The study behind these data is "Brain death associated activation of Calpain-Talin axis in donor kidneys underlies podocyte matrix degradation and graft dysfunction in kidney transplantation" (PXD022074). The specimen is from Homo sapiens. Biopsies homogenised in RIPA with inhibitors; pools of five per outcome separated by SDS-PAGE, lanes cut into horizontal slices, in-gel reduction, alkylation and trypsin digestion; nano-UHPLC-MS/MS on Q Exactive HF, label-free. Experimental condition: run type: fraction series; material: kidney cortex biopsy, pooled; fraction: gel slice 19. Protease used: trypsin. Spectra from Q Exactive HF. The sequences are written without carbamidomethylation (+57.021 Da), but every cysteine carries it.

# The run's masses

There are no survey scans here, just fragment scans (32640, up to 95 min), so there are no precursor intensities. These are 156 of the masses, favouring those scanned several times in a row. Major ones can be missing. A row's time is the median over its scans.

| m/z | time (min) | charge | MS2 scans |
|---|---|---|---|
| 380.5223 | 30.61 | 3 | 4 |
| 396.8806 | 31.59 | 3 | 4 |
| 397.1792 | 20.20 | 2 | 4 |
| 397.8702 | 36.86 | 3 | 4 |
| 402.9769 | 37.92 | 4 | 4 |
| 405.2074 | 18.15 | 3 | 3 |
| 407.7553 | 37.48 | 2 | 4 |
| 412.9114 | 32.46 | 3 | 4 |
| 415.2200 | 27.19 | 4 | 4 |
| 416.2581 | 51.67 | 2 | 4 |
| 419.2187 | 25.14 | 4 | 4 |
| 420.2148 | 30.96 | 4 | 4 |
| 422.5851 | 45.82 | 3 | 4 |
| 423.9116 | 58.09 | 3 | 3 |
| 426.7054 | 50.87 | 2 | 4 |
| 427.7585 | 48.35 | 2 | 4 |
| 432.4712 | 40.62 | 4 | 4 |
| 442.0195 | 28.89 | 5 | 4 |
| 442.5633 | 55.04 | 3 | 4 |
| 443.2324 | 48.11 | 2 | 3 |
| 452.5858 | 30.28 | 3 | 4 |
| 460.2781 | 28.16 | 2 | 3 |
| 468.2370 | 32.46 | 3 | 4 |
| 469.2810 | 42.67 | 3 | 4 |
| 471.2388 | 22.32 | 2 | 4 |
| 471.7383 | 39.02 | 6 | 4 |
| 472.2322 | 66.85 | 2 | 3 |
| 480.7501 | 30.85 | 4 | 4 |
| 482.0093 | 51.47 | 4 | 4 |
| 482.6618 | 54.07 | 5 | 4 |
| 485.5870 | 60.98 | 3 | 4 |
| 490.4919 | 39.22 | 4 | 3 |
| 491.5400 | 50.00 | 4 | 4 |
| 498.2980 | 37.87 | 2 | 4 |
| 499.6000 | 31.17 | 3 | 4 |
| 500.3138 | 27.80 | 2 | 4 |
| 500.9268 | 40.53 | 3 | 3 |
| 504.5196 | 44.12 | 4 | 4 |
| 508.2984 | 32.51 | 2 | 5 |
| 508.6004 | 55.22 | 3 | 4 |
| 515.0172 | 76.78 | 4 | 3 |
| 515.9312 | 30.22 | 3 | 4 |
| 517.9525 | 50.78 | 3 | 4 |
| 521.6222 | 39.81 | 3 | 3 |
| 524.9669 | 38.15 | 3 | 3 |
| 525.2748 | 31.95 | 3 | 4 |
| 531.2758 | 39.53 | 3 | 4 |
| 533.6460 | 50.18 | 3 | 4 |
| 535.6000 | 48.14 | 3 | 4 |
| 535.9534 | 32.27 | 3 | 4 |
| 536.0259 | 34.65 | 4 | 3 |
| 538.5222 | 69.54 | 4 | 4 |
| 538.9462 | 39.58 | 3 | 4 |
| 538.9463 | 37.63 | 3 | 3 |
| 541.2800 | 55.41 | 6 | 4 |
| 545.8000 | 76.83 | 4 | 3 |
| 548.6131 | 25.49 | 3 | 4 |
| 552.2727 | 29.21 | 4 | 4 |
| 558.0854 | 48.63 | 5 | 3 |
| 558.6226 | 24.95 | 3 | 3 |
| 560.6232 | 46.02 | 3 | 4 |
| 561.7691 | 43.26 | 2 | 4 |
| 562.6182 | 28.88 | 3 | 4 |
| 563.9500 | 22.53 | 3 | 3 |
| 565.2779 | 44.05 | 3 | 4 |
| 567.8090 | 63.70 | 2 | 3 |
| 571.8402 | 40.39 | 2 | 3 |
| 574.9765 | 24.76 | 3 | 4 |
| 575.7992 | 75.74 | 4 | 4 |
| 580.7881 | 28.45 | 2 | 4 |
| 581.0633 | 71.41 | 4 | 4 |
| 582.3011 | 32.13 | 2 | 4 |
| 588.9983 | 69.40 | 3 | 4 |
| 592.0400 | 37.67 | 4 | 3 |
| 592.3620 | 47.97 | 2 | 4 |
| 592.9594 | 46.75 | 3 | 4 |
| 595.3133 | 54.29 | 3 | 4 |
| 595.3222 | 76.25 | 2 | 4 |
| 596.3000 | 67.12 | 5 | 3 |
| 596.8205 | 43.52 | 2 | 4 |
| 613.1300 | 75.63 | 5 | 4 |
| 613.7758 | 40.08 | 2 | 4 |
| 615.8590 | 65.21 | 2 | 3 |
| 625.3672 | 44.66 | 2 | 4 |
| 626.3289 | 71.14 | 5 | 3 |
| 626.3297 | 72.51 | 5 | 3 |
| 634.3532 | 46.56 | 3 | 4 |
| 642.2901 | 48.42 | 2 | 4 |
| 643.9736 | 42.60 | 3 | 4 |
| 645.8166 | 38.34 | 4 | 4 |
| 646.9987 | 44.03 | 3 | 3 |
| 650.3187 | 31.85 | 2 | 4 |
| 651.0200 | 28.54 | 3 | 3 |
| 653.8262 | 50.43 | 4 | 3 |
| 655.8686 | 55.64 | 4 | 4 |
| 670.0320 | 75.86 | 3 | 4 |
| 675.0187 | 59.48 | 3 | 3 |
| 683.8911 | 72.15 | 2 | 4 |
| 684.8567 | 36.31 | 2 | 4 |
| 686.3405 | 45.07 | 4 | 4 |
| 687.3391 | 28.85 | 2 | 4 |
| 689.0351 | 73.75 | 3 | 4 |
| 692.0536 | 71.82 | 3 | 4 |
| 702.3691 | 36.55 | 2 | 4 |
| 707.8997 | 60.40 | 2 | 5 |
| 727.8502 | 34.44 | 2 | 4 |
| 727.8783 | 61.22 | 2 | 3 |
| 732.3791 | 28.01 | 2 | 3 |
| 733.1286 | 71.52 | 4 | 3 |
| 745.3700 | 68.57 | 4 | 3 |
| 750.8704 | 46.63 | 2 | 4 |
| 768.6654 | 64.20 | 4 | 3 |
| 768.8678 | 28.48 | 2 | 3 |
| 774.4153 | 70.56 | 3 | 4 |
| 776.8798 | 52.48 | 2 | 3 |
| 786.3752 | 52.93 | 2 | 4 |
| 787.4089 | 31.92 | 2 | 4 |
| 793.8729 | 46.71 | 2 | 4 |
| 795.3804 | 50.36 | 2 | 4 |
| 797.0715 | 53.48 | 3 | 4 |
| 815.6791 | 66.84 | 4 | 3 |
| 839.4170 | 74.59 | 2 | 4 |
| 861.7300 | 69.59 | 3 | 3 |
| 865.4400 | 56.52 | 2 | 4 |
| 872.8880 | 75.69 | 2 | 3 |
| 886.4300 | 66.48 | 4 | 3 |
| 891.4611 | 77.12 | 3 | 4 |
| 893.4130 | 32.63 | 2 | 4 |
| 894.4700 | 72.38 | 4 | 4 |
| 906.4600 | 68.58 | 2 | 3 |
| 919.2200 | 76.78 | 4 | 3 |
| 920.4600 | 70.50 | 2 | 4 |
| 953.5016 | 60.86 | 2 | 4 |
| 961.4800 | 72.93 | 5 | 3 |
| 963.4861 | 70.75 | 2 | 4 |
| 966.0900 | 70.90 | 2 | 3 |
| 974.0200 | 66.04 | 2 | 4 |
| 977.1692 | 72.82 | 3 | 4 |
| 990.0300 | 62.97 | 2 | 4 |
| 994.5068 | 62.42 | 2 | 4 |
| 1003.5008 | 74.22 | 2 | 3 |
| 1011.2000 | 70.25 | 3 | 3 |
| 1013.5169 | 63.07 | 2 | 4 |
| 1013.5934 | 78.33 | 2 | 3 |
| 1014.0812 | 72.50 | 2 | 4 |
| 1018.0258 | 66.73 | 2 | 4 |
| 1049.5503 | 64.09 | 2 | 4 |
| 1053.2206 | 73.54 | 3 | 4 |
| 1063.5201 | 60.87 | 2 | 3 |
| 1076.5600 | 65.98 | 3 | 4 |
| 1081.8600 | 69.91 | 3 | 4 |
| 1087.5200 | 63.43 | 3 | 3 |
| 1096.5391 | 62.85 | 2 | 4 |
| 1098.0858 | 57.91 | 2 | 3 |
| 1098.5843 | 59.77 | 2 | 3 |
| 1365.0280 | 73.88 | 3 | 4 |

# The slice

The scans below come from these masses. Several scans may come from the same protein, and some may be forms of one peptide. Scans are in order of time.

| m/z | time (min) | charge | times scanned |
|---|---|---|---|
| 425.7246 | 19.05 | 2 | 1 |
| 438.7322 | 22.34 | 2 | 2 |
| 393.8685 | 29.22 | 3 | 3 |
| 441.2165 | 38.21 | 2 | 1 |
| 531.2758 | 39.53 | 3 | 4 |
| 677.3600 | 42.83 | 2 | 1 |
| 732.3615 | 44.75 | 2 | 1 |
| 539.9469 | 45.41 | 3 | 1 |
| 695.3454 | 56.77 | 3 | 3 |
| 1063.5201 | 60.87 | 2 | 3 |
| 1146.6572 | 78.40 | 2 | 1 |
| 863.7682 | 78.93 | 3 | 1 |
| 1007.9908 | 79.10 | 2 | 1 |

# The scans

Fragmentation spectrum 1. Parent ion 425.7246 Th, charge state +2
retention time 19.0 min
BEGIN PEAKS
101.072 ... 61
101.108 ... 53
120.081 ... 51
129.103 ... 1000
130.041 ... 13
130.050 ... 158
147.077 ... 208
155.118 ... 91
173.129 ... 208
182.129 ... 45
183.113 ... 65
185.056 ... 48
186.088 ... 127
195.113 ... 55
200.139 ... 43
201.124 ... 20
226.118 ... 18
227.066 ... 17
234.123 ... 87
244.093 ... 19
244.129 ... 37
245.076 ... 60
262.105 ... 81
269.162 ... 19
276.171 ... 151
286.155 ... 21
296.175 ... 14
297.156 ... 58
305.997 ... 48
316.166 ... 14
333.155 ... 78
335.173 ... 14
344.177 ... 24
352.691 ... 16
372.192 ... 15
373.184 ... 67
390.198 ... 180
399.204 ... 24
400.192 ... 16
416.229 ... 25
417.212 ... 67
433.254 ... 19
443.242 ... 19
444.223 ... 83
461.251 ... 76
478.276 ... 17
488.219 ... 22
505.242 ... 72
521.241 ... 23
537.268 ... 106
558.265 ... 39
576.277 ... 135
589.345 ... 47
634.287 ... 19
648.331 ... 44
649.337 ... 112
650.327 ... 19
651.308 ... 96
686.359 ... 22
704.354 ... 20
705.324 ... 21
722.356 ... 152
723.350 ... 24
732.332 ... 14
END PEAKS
Explained peaks: 147.077 is y1 +Q | 262.105 is y2 +D | 390.198 is y3 +K | 537.268 is y4 +F | 651.308 is y5 +N | 722.356 is y6 +A | 200.139 is b2 +KA | 461.251 is b4 +NF | 589.345 is b5 +K | 352.691 is b6++ +D | 130.050 is y1-NH3 | 244.093 is y2-H2O | 245.076 is y2-NH3 | 372.192 is y3-H2O | 634.287 is y5-NH3 | 705.324 is y6-NH3 | 182.129 is b2-H2O | 183.113 is b2-NH3 | 296.175 is b3-H2O | 297.156 is b3-NH3 | 443.242 is b4-H2O | 444.223 is b4-NH3 | 686.359 is b6-H2O | 344.177 is b6-NH3++ | 101.108 is a1 | 433.254 is a4 | 417.212 is p-NH3++ | 333.155 is internal ANF | 505.242 is internal NFKD | 101.072 is immonium Q | 120.081 is immonium F
Assignment: KANFKDQ
ID confidence: very strong
Source protein: Enoyl-CoA hydratase, mitochondrial (ECHS1, P30084)

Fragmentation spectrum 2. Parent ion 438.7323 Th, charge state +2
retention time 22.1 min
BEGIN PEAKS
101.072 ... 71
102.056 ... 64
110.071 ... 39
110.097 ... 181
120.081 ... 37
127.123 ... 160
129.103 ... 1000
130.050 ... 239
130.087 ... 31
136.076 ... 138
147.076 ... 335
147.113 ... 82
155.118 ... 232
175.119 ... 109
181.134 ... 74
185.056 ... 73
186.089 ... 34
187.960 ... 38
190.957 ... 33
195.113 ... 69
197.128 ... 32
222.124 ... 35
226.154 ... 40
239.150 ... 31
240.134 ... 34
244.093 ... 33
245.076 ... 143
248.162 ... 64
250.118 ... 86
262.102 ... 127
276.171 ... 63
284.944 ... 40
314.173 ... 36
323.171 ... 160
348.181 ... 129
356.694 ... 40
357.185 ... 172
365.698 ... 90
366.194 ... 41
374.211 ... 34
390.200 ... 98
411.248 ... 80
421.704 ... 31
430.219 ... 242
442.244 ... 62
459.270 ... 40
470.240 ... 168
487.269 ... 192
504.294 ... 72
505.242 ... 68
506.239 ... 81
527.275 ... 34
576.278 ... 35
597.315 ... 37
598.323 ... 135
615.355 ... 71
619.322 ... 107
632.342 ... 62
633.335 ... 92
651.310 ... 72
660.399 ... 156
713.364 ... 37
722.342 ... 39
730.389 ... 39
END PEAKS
Against scan 1, this peptide measures about 26.02 Da heavier. The peaks in common include that scan's y1, y2, y3, y5 and y6. Shifted by that mass, divided by the ion's charge: scan 1's b2 to 226.154, b4 to 487.269, b5 to 615.355, b6++ to 365.698.
Explained peaks: 147.076 is y1 +Q | 262.102 is y2 +D | 390.200 is y3 +K | 651.310 is y5 +NF | 722.342 is y6 +A | 155.118 is b1 +[Delta:H(2)C(2)]-K | 226.154 is b2 +A | 487.269 is b4 +NF | 615.355 is b5 +K | 730.389 is b6 +D | 365.698 is b6++ | 130.050 is y1-NH3 | 244.093 is y2-H2O | 245.076 is y2-NH3 | 323.171 is b3-NH3 | 470.240 is b4-NH3 | 713.364 is b6-NH3 | 356.694 is b6-H2O++ | 357.185 is b6-NH3++ | 127.123 is a1 | 459.270 is a4 | 430.219 is p-NH3++ | 186.089 is internal AN | 276.171 is internal FK | 505.242 is internal NFKD | 101.072 is immonium Q | 120.081 is immonium F
Assignment: [Delta:H(2)C(2)]-KANFKDQ
ID confidence: strong
Source protein: Enoyl-CoA hydratase, mitochondrial (ECHS1, P30084)

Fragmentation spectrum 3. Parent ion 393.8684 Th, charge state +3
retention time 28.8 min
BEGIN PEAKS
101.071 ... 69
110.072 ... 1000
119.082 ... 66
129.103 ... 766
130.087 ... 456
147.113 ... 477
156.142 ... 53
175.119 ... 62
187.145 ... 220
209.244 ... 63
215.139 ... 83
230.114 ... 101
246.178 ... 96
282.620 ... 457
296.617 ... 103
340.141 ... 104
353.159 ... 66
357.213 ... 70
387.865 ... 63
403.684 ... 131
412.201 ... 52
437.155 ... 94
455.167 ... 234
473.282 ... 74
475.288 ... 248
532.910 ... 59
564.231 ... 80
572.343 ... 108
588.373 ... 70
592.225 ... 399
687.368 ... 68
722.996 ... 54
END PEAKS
Explained peaks: 147.113 is y1 +K | 246.178 is y2 +V | 475.288 is y4 +TQ | 588.373 is y5 +L | 340.141 is b2 +HW[Oxidation] | 455.167 is b3 +D | 592.225 is b4 +H | 296.617 is b4++ | 353.159 is b5++ +L | 403.684 is b6++ +T | 129.103 is y1-H2O | 130.087 is y1-NH3 | 357.213 is y3-NH3 | 437.155 is b3-H2O | 564.231 is a4 | 387.865 is p-H2O+++ | 187.145 is internal LT-CO | 215.139 is internal LT | 230.114 is internal TQ | 101.071 is immonium Q | 110.072 is immonium H
Assignment: HW[Oxidation]DHLTQVK
ID confidence: moderate
Source protein: Enoyl-CoA hydratase, mitochondrial (ECHS1, P30084), if the peptide is right

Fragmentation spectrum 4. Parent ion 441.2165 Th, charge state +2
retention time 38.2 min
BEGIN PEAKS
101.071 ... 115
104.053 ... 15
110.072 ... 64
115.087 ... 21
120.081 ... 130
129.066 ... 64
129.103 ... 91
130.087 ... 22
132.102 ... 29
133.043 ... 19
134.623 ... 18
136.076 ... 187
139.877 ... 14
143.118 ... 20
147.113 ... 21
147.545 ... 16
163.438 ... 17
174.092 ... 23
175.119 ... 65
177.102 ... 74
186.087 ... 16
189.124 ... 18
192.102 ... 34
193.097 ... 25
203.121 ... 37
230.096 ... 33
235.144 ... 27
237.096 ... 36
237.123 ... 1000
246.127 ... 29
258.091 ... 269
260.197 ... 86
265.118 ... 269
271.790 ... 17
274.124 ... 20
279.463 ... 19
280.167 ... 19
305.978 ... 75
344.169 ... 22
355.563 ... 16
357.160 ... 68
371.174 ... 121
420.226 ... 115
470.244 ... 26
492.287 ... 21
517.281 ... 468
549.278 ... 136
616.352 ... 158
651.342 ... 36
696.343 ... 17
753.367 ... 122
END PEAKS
Explained peaks: 175.119 is y1 +R | 549.278 is y4 +STW | 696.343 is y5 +F | 753.367 is y6 +G | 129.066 is b2 +GA | 186.087 is b3 +G | 344.169 is y2-NH3 | 101.071 is a2 | 120.081 is immonium F
Assignment: GAGFSTWR
ID confidence: very strong
Source protein: Zinc transporter ZIP11 (SLC39A11, Q8N1S5)

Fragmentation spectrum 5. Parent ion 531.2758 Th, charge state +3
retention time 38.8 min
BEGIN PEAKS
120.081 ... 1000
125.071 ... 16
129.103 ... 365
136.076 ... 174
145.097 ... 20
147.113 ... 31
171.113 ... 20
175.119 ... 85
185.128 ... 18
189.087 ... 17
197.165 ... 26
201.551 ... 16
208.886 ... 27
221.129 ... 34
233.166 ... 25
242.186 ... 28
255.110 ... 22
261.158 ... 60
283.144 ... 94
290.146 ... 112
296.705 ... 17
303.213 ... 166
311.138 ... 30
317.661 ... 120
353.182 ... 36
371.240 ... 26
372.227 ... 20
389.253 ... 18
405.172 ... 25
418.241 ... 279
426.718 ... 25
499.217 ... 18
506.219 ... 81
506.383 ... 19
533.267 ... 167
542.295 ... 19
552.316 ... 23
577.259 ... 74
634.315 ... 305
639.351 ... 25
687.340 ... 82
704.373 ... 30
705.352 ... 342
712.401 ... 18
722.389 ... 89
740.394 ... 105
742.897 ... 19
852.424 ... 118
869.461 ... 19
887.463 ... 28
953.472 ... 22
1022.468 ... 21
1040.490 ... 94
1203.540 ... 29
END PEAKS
Explained peaks: 147.113 is y1 +K | 303.213 is y2 +R | 418.241 is y3 +D | 533.267 is y4 +D | 634.315 is y5 +T | 317.661 is y5++ | 705.352 is y6 +A | 353.182 is y6++ | 852.424 is y7 +F | 426.718 is y7++ | 953.472 is y8 +T | 1040.490 is y9 +S | 242.186 is b2 +KL | 389.253 is b3 +F | 552.316 is b4 +Y | 639.351 is b5 +S | 740.394 is b6 +T | 887.463 is b7 +F | 129.103 is y1-H2O | 687.340 is y6-H2O | 371.240 is b3-H2O | 372.227 is b3-NH3 | 722.389 is b6-H2O | 869.461 is b7-H2O | 712.401 is a6 | 189.087 is internal ST | 233.166 is internal LF-CO | 261.158 is internal LF | 283.144 is internal FY-CO | 311.138 is internal FY | 499.217 is internal FYST | 120.081 is immonium F | 136.076 is immonium Y
Assignment: KLFYSTFATDDRK
ID confidence: very strong
Source protein: Enoyl-CoA hydratase, mitochondrial (ECHS1, P30084)

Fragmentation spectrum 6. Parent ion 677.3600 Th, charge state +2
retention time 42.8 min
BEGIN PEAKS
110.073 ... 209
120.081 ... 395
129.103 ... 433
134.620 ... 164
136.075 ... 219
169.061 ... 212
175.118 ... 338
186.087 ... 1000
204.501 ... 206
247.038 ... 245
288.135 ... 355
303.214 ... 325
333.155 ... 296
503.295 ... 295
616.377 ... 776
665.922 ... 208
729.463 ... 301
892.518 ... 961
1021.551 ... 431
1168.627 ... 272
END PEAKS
Explained peaks: 175.118 is y1 +R | 303.214 is y2 +K | 503.295 is y4 +AE | 616.377 is y5 +I | 729.463 is y6 +I | 892.518 is y7 +Y | 1021.551 is y8 +E | 1168.627 is y9 +F | 186.087 is b2 +AN | 333.155 is b3 +F | 169.061 is b2-NH3 | 120.081 is immonium F | 136.075 is immonium Y
Assignment: ANFEYIIAEKR
ID confidence: very strong
Source protein: Enoyl-CoA hydratase, mitochondrial (ECHS1, P30084)

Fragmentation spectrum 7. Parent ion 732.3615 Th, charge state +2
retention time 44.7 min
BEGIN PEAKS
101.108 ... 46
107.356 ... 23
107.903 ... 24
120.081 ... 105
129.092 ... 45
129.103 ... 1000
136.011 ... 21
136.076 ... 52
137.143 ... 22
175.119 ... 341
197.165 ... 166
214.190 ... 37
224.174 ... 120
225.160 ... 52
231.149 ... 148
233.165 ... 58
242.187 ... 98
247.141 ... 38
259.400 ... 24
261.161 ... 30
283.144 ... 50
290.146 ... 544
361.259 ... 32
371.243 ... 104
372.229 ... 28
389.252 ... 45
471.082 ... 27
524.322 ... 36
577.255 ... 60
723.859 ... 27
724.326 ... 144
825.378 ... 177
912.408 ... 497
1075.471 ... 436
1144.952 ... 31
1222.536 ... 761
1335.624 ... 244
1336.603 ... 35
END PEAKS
Against scan 5, this peptide measures about 128.10 Da lighter. The peaks in common include scan 5's b2 and b3. Moved by the same mass: that scan's y2 to 175.119 (y1 here), y3 to 290.146 (y2 here), y6 to 577.255 (y5 here), y7 to 724.326 (y6 here), y8 to 825.378 (y7 here).
Explained peaks: 175.119 is y1 +R | 290.146 is y2 +D | 577.255 is y5 +ATD | 724.326 is y6 +F | 825.378 is y7 +T | 912.408 is y8 +S | 1075.471 is y9 +Y | 1222.536 is y10 +F | 1335.624 is y11 +L | 242.187 is b2 +KL | 389.252 is b3 +F | 224.174 is b2-H2O | 225.160 is b2-NH3 | 371.243 is b3-H2O | 372.229 is b3-NH3 | 101.108 is a1 | 214.190 is a2 | 361.259 is a3 | 233.165 is internal LF-CO | 261.161 is internal LF | 120.081 is immonium F | 136.076 is immonium Y
Assignment: KLFYSTFATDDR
ID confidence: very strong
Source protein: Enoyl-CoA hydratase, mitochondrial (ECHS1, P30084)

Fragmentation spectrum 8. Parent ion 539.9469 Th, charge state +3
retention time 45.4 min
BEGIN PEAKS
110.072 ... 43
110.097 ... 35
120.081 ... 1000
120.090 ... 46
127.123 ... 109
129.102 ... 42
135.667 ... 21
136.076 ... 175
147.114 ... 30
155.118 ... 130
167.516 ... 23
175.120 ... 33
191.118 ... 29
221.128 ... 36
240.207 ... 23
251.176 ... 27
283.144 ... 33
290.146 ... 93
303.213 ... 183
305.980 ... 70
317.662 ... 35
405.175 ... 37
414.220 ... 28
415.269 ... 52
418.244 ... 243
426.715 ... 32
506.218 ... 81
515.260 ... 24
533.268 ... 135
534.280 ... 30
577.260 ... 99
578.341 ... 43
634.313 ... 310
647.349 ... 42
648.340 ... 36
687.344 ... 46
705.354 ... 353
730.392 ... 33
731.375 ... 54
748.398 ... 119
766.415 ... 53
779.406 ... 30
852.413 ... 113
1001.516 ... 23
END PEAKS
Relative to scan 5, this peptide measures about 26.01 Da heavier. Shared peaks include that scan's y2, y3, y4, y5, y5++, y6, y7 and y7++. Moved by the same mass: that scan's b3 to 415.269, b4 to 578.341, b6 to 766.415.
Explained peaks: 147.114 is y1 +K | 303.213 is y2 +R | 418.244 is y3 +D | 533.268 is y4 +D | 634.313 is y5 +T | 317.662 is y5++ | 705.354 is y6 +A | 852.413 is y7 +F | 426.715 is y7++ | 155.118 is b1 +[Delta:H(2)C(2)]-K | 415.269 is b3 +LF | 578.341 is b4 +Y | 766.415 is b6 +ST | 129.102 is y1-H2O | 515.260 is y4-H2O | 687.344 is y6-H2O | 251.176 is b2-NH3 | 647.349 is b5-H2O | 648.340 is b5-NH3 | 748.398 is b6-H2O | 127.123 is a1 | 240.207 is a2 | 534.280 is p-NH3+++ | 120.081 is immonium F | 136.076 is immonium Y
Assignment: [Delta:H(2)C(2)]-KLFYSTFATDDRK
ID confidence: strong
Source protein: Enoyl-CoA hydratase, mitochondrial (ECHS1, P30084)

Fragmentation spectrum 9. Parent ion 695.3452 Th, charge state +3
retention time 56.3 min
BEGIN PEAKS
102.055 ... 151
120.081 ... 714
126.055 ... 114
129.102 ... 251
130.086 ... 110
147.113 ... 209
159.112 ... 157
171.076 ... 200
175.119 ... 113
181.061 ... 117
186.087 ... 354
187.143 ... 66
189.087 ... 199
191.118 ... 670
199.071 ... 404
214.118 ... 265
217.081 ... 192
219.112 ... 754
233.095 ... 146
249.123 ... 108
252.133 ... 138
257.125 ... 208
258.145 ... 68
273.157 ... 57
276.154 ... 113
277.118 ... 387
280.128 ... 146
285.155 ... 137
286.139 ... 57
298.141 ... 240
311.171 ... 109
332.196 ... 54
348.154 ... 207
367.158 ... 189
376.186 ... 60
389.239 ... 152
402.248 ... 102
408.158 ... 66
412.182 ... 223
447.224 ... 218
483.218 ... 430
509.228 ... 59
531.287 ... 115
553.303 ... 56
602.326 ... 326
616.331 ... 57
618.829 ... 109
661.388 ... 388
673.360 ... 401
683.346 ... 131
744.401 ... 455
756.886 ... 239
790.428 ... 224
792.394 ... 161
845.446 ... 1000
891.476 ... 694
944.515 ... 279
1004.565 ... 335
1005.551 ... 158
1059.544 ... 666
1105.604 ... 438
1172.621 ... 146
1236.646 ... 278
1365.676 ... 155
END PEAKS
Explained peaks: 147.113 is y1 +K | 276.154 is y2 +E | 389.239 is y3 +L | 661.388 is y6 +GSK | 790.428 is y7 +E | 891.476 is y8 +T | 1004.565 is y9 +L | 1105.604 is y10 +T | 553.303 is y10++ | 1236.646 is y11 +M | 618.829 is y11++ | 1365.676 is y12 +E | 683.346 is y12++ | 756.886 is y13++ +F | 792.394 is y14++ +A | 217.081 is b2 +ES | 129.102 is y1-H2O | 130.086 is y1-NH3 | 258.145 is y2-H2O | 199.071 is b2-H2O | 298.141 is b3-H2O | 412.182 is b4-H2O | 483.218 is b5-H2O | 102.055 is a1 | 189.087 is a2 | 186.087 is internal NA | 191.118 is internal AF-CO | 214.118 is internal VN | 219.112 is internal AF | 233.095 is internal MT | 249.123 is internal FE-CO | 257.125 is internal NAA | 273.157 is internal GSK | 277.118 is internal FE | 285.155 is internal VNA | 348.154 is internal AFE | 408.158 is internal FEM | 447.224 is internal MTLT | 120.081 is immonium F
Assignment: ESVNAAFEMTLTEGSKLEK
ID confidence: very strong
Source protein: Enoyl-CoA hydratase, mitochondrial (ECHS1, P30084)

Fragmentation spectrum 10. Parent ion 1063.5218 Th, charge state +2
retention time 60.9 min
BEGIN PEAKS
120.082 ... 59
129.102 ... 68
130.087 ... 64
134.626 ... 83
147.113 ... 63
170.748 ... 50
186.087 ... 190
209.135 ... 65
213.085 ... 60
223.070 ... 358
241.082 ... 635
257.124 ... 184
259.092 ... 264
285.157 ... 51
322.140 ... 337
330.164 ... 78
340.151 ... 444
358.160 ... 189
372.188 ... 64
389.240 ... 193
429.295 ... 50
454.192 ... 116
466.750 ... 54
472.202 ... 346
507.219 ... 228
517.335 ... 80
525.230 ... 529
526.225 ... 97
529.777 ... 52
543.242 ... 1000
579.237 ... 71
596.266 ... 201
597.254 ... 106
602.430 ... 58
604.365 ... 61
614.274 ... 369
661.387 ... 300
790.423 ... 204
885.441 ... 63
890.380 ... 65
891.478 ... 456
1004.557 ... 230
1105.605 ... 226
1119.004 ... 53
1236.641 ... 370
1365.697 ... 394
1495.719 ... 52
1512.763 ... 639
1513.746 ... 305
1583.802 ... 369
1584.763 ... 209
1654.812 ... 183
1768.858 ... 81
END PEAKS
Compared with scan 9, the neutral mass is about 42.02 Da heavier. The peaks in common include that scan's y3, y6, y7, y8, y9, y10, y11 and y12. Moved by the same mass: that scan's b2 to 259.092.
Explained peaks: 147.113 is y1 +K | 389.240 is y3 +LE | 517.335 is y4 +K | 604.365 is y5 +S | 661.387 is y6 +G | 790.423 is y7 +E | 891.478 is y8 +T | 1004.557 is y9 +L | 1105.605 is y10 +T | 1236.641 is y11 +M | 1365.697 is y12 +E | 1512.763 is y13 +F | 1583.802 is y14 +A | 1654.812 is y15 +A | 1768.858 is y16 +N | 259.092 is b2 +[Acetyl]-ES | 358.160 is b3 +V | 472.202 is b4 +N | 543.242 is b5 +A | 614.274 is b6 +A | 890.380 is b8 +FE | 129.102 is y1-H2O | 130.087 is y1-NH3 | 1495.719 is y13-NH3 | 241.082 is b2-H2O | 340.151 is b3-H2O | 454.192 is b4-H2O | 525.230 is b5-H2O | 596.266 is b6-H2O | 597.254 is b6-NH3 | 330.164 is a3 | 186.087 is internal NA | 257.124 is internal NAA | 285.157 is internal VNA | 372.188 is internal SVNA | 120.082 is immonium F
Assignment: [Acetyl]-ESVNAAFEMTLTEGSKLEK
ID confidence: strong
Source protein: Enoyl-CoA hydratase, mitochondrial (ECHS1, P30084)

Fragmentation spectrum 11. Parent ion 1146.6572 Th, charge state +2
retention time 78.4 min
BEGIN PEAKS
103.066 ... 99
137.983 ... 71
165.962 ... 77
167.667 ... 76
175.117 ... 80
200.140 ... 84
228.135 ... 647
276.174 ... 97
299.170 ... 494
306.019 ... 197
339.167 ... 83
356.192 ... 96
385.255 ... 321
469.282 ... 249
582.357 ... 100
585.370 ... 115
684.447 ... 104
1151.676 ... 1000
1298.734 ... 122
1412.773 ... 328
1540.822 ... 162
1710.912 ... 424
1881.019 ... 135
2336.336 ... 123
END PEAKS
Explained peaks: 175.117 is y1 +R | 385.255 is y3 +PL | 585.370 is y5 +SL | 684.447 is y6 +V | 1151.676 is y11 | 1298.734 is y12 +F | 1412.773 is y13 +N | 1540.822 is y14 +Q | 228.135 is b2 +NL | 299.170 is b3 +A | 469.282 is b5 +IG | 582.357 is b6 +I | 200.140 is a2 | 356.192 is internal IQN
Assignment: NLAIGIGIQNFPEGLAVSLPLR
ID confidence: very strong
Source protein: Zinc transporter ZIP11 (SLC39A11, Q8N1S5)

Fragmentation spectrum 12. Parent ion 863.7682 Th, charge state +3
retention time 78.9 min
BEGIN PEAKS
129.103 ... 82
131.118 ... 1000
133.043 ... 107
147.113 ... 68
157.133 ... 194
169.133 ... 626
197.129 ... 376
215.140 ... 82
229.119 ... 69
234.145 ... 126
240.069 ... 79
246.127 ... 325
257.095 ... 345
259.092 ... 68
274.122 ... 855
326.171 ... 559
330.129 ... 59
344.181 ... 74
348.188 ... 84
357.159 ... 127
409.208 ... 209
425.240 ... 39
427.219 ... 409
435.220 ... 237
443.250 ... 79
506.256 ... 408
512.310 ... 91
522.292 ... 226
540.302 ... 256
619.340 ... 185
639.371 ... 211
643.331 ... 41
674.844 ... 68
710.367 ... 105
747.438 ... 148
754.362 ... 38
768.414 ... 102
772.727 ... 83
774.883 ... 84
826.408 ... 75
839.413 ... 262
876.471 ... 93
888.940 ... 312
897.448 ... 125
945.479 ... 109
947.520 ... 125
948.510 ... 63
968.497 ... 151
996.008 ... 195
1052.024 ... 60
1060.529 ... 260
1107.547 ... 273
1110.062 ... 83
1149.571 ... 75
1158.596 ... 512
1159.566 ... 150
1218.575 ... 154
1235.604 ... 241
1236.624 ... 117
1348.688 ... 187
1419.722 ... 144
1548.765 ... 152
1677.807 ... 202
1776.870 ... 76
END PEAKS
Explained peaks: 147.113 is y1 +K | 234.145 is y2 +S | 348.188 is y3 +N | 435.220 is y4 +S | 506.256 is y5 +A | 619.340 is y6 +I | 747.438 is y7 +K | 876.471 is y8 +E | 947.520 is y9 +A | 1107.547 is y10 +C | 1235.604 is y11 +Q | 1348.688 is y12 +I | 674.844 is y12++ | 1419.722 is y13 +A | 710.367 is y13++ | 1548.765 is y14 +E | 774.883 is y14++ | 1677.807 is y15 +E | 839.413 is y15++ | 1776.870 is y16 +V | 888.940 is y16++ | 945.479 is y17++ +L | 996.008 is y18++ +T | 1060.529 is y19++ +E | 1110.062 is y20++ +V | 1158.596 is y21++ +P | 772.727 is y21+++ | 274.122 is b2 +IC | 129.103 is y1-H2O | 1218.575 is y11-NH3 | 1052.024 is y19-NH3++ | 1149.571 is y21-H2O++ | 246.127 is a2 | 169.133 is internal PV-CO | 197.129 is internal PV | 215.140 is internal TL | 229.119 is internal VE | 259.092 is internal EE | 326.171 is internal PVE | 330.129 is internal EEA | 344.181 is internal ETL | 357.159 is internal CPV | 427.219 is internal PVET | 443.250 is internal VETL | 540.302 is internal PVETL | 639.371 is internal PVETLV | 133.043 is immonium C(cam)
Assignment: ICPVETLVEEAIQCAEKIASNSK
ID confidence: very strong
Source protein: Enoyl-CoA hydratase, mitochondrial (ECHS1, P30084)

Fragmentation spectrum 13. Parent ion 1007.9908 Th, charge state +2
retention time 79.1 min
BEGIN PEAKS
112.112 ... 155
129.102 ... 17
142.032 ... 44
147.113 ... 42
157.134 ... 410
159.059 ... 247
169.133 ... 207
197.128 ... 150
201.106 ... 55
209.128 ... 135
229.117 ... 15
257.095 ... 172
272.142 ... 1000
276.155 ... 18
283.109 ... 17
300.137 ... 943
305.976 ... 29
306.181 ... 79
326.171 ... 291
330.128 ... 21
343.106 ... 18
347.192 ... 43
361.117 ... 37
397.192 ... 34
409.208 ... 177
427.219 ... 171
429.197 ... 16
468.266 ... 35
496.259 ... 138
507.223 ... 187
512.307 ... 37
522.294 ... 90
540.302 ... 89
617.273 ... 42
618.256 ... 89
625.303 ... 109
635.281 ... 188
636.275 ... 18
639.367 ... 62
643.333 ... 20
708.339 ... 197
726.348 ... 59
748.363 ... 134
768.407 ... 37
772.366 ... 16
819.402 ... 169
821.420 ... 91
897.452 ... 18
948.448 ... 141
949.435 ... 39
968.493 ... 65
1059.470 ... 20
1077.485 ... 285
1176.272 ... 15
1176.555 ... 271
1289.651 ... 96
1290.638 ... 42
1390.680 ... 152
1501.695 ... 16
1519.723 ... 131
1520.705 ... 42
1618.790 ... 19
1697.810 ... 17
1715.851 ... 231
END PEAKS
Explained peaks: 147.113 is y1 +K | 276.155 is y2 +E | 347.192 is y3 +A | 507.223 is y4 +C | 635.281 is y5 +Q | 748.363 is y6 +I | 819.402 is y7 +A | 948.448 is y8 +E | 1077.485 is y9 +E | 1176.555 is y10 +V | 1289.651 is y11 +L | 1390.680 is y12 +T | 1519.723 is y13 +E | 1618.790 is y14 +V | 1715.851 is y15 +P | 300.137 is b2 +[Delta:H(2)C(2)]-IC | 397.192 is b3 +P | 496.259 is b4 +V | 625.303 is b5 +E | 726.348 is b6 +T | 129.102 is y1-H2O | 617.273 is y5-H2O | 618.256 is y5-NH3 | 1059.470 is y9-H2O | 708.339 is b6-H2O | 821.420 is b7-H2O | 112.112 is a1 | 272.142 is a2 | 468.266 is a4 | 169.133 is internal PV-CO | 197.128 is internal PV | 229.117 is internal VE | 326.171 is internal PVE | 330.128 is internal EEA | 343.106 is internal CAE-H2O | 361.117 is internal CAE | 427.219 is internal PVET | 429.197 is internal VEEA | 540.302 is internal PVETL | 639.367 is internal PVETLV
Assignment: [Delta:H(2)C(2)]-ICPVETLVEEAIQCAEK
ID confidence: strong
Source protein: Enoyl-CoA hydratase, mitochondrial (ECHS1, P30084)

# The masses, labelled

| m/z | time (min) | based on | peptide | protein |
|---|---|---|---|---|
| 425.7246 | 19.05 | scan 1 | KANFKDQ | ECHS1 |
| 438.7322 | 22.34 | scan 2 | [Delta:H(2)C(2)]-KANFKDQ | ECHS1 |
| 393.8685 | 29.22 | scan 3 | HW[Oxidation]DHLTQVK (uncertain) | ECHS1, if the peptide is right |
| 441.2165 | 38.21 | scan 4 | GAGFSTWR | SLC39A11 |
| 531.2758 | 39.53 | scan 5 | KLFYSTFATDDRK | ECHS1 |
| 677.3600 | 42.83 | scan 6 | ANFEYIIAEKR | ECHS1 |
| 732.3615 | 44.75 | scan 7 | KLFYSTFATDDR | ECHS1 |
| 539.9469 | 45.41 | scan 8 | [Delta:H(2)C(2)]-KLFYSTFATDDRK | ECHS1 |
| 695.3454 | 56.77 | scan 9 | ESVNAAFEMTLTEGSKLEK | ECHS1 |
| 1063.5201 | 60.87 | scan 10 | [Acetyl]-ESVNAAFEMTLTEGSKLEK | ECHS1 |
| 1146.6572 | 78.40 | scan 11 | NLAIGIGIQNFPEGLAVSLPLR | SLC39A11 |
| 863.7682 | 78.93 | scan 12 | ICPVETLVEEAIQCAEKIASNSK | ECHS1 |
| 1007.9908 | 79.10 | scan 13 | [Delta:H(2)C(2)]-ICPVETLVEEAIQCAEK | ECHS1 |

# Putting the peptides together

- Scans 1, 2, 5, 6, 7, 8, 9, 10, 12 and 13: 7 peptides of Enoyl-CoA hydratase, mitochondrial (ECHS1, P30084). These scans cover residues 31-41, 212-234, 242-273 and 284-290 of its 290 residues. Scan 3 may belong here too.
- Scans 4 and 11: 2 peptides of Zinc transporter ZIP11 (SLC39A11, Q8N1S5). These scans cover residues 232-261 of its 342 residues.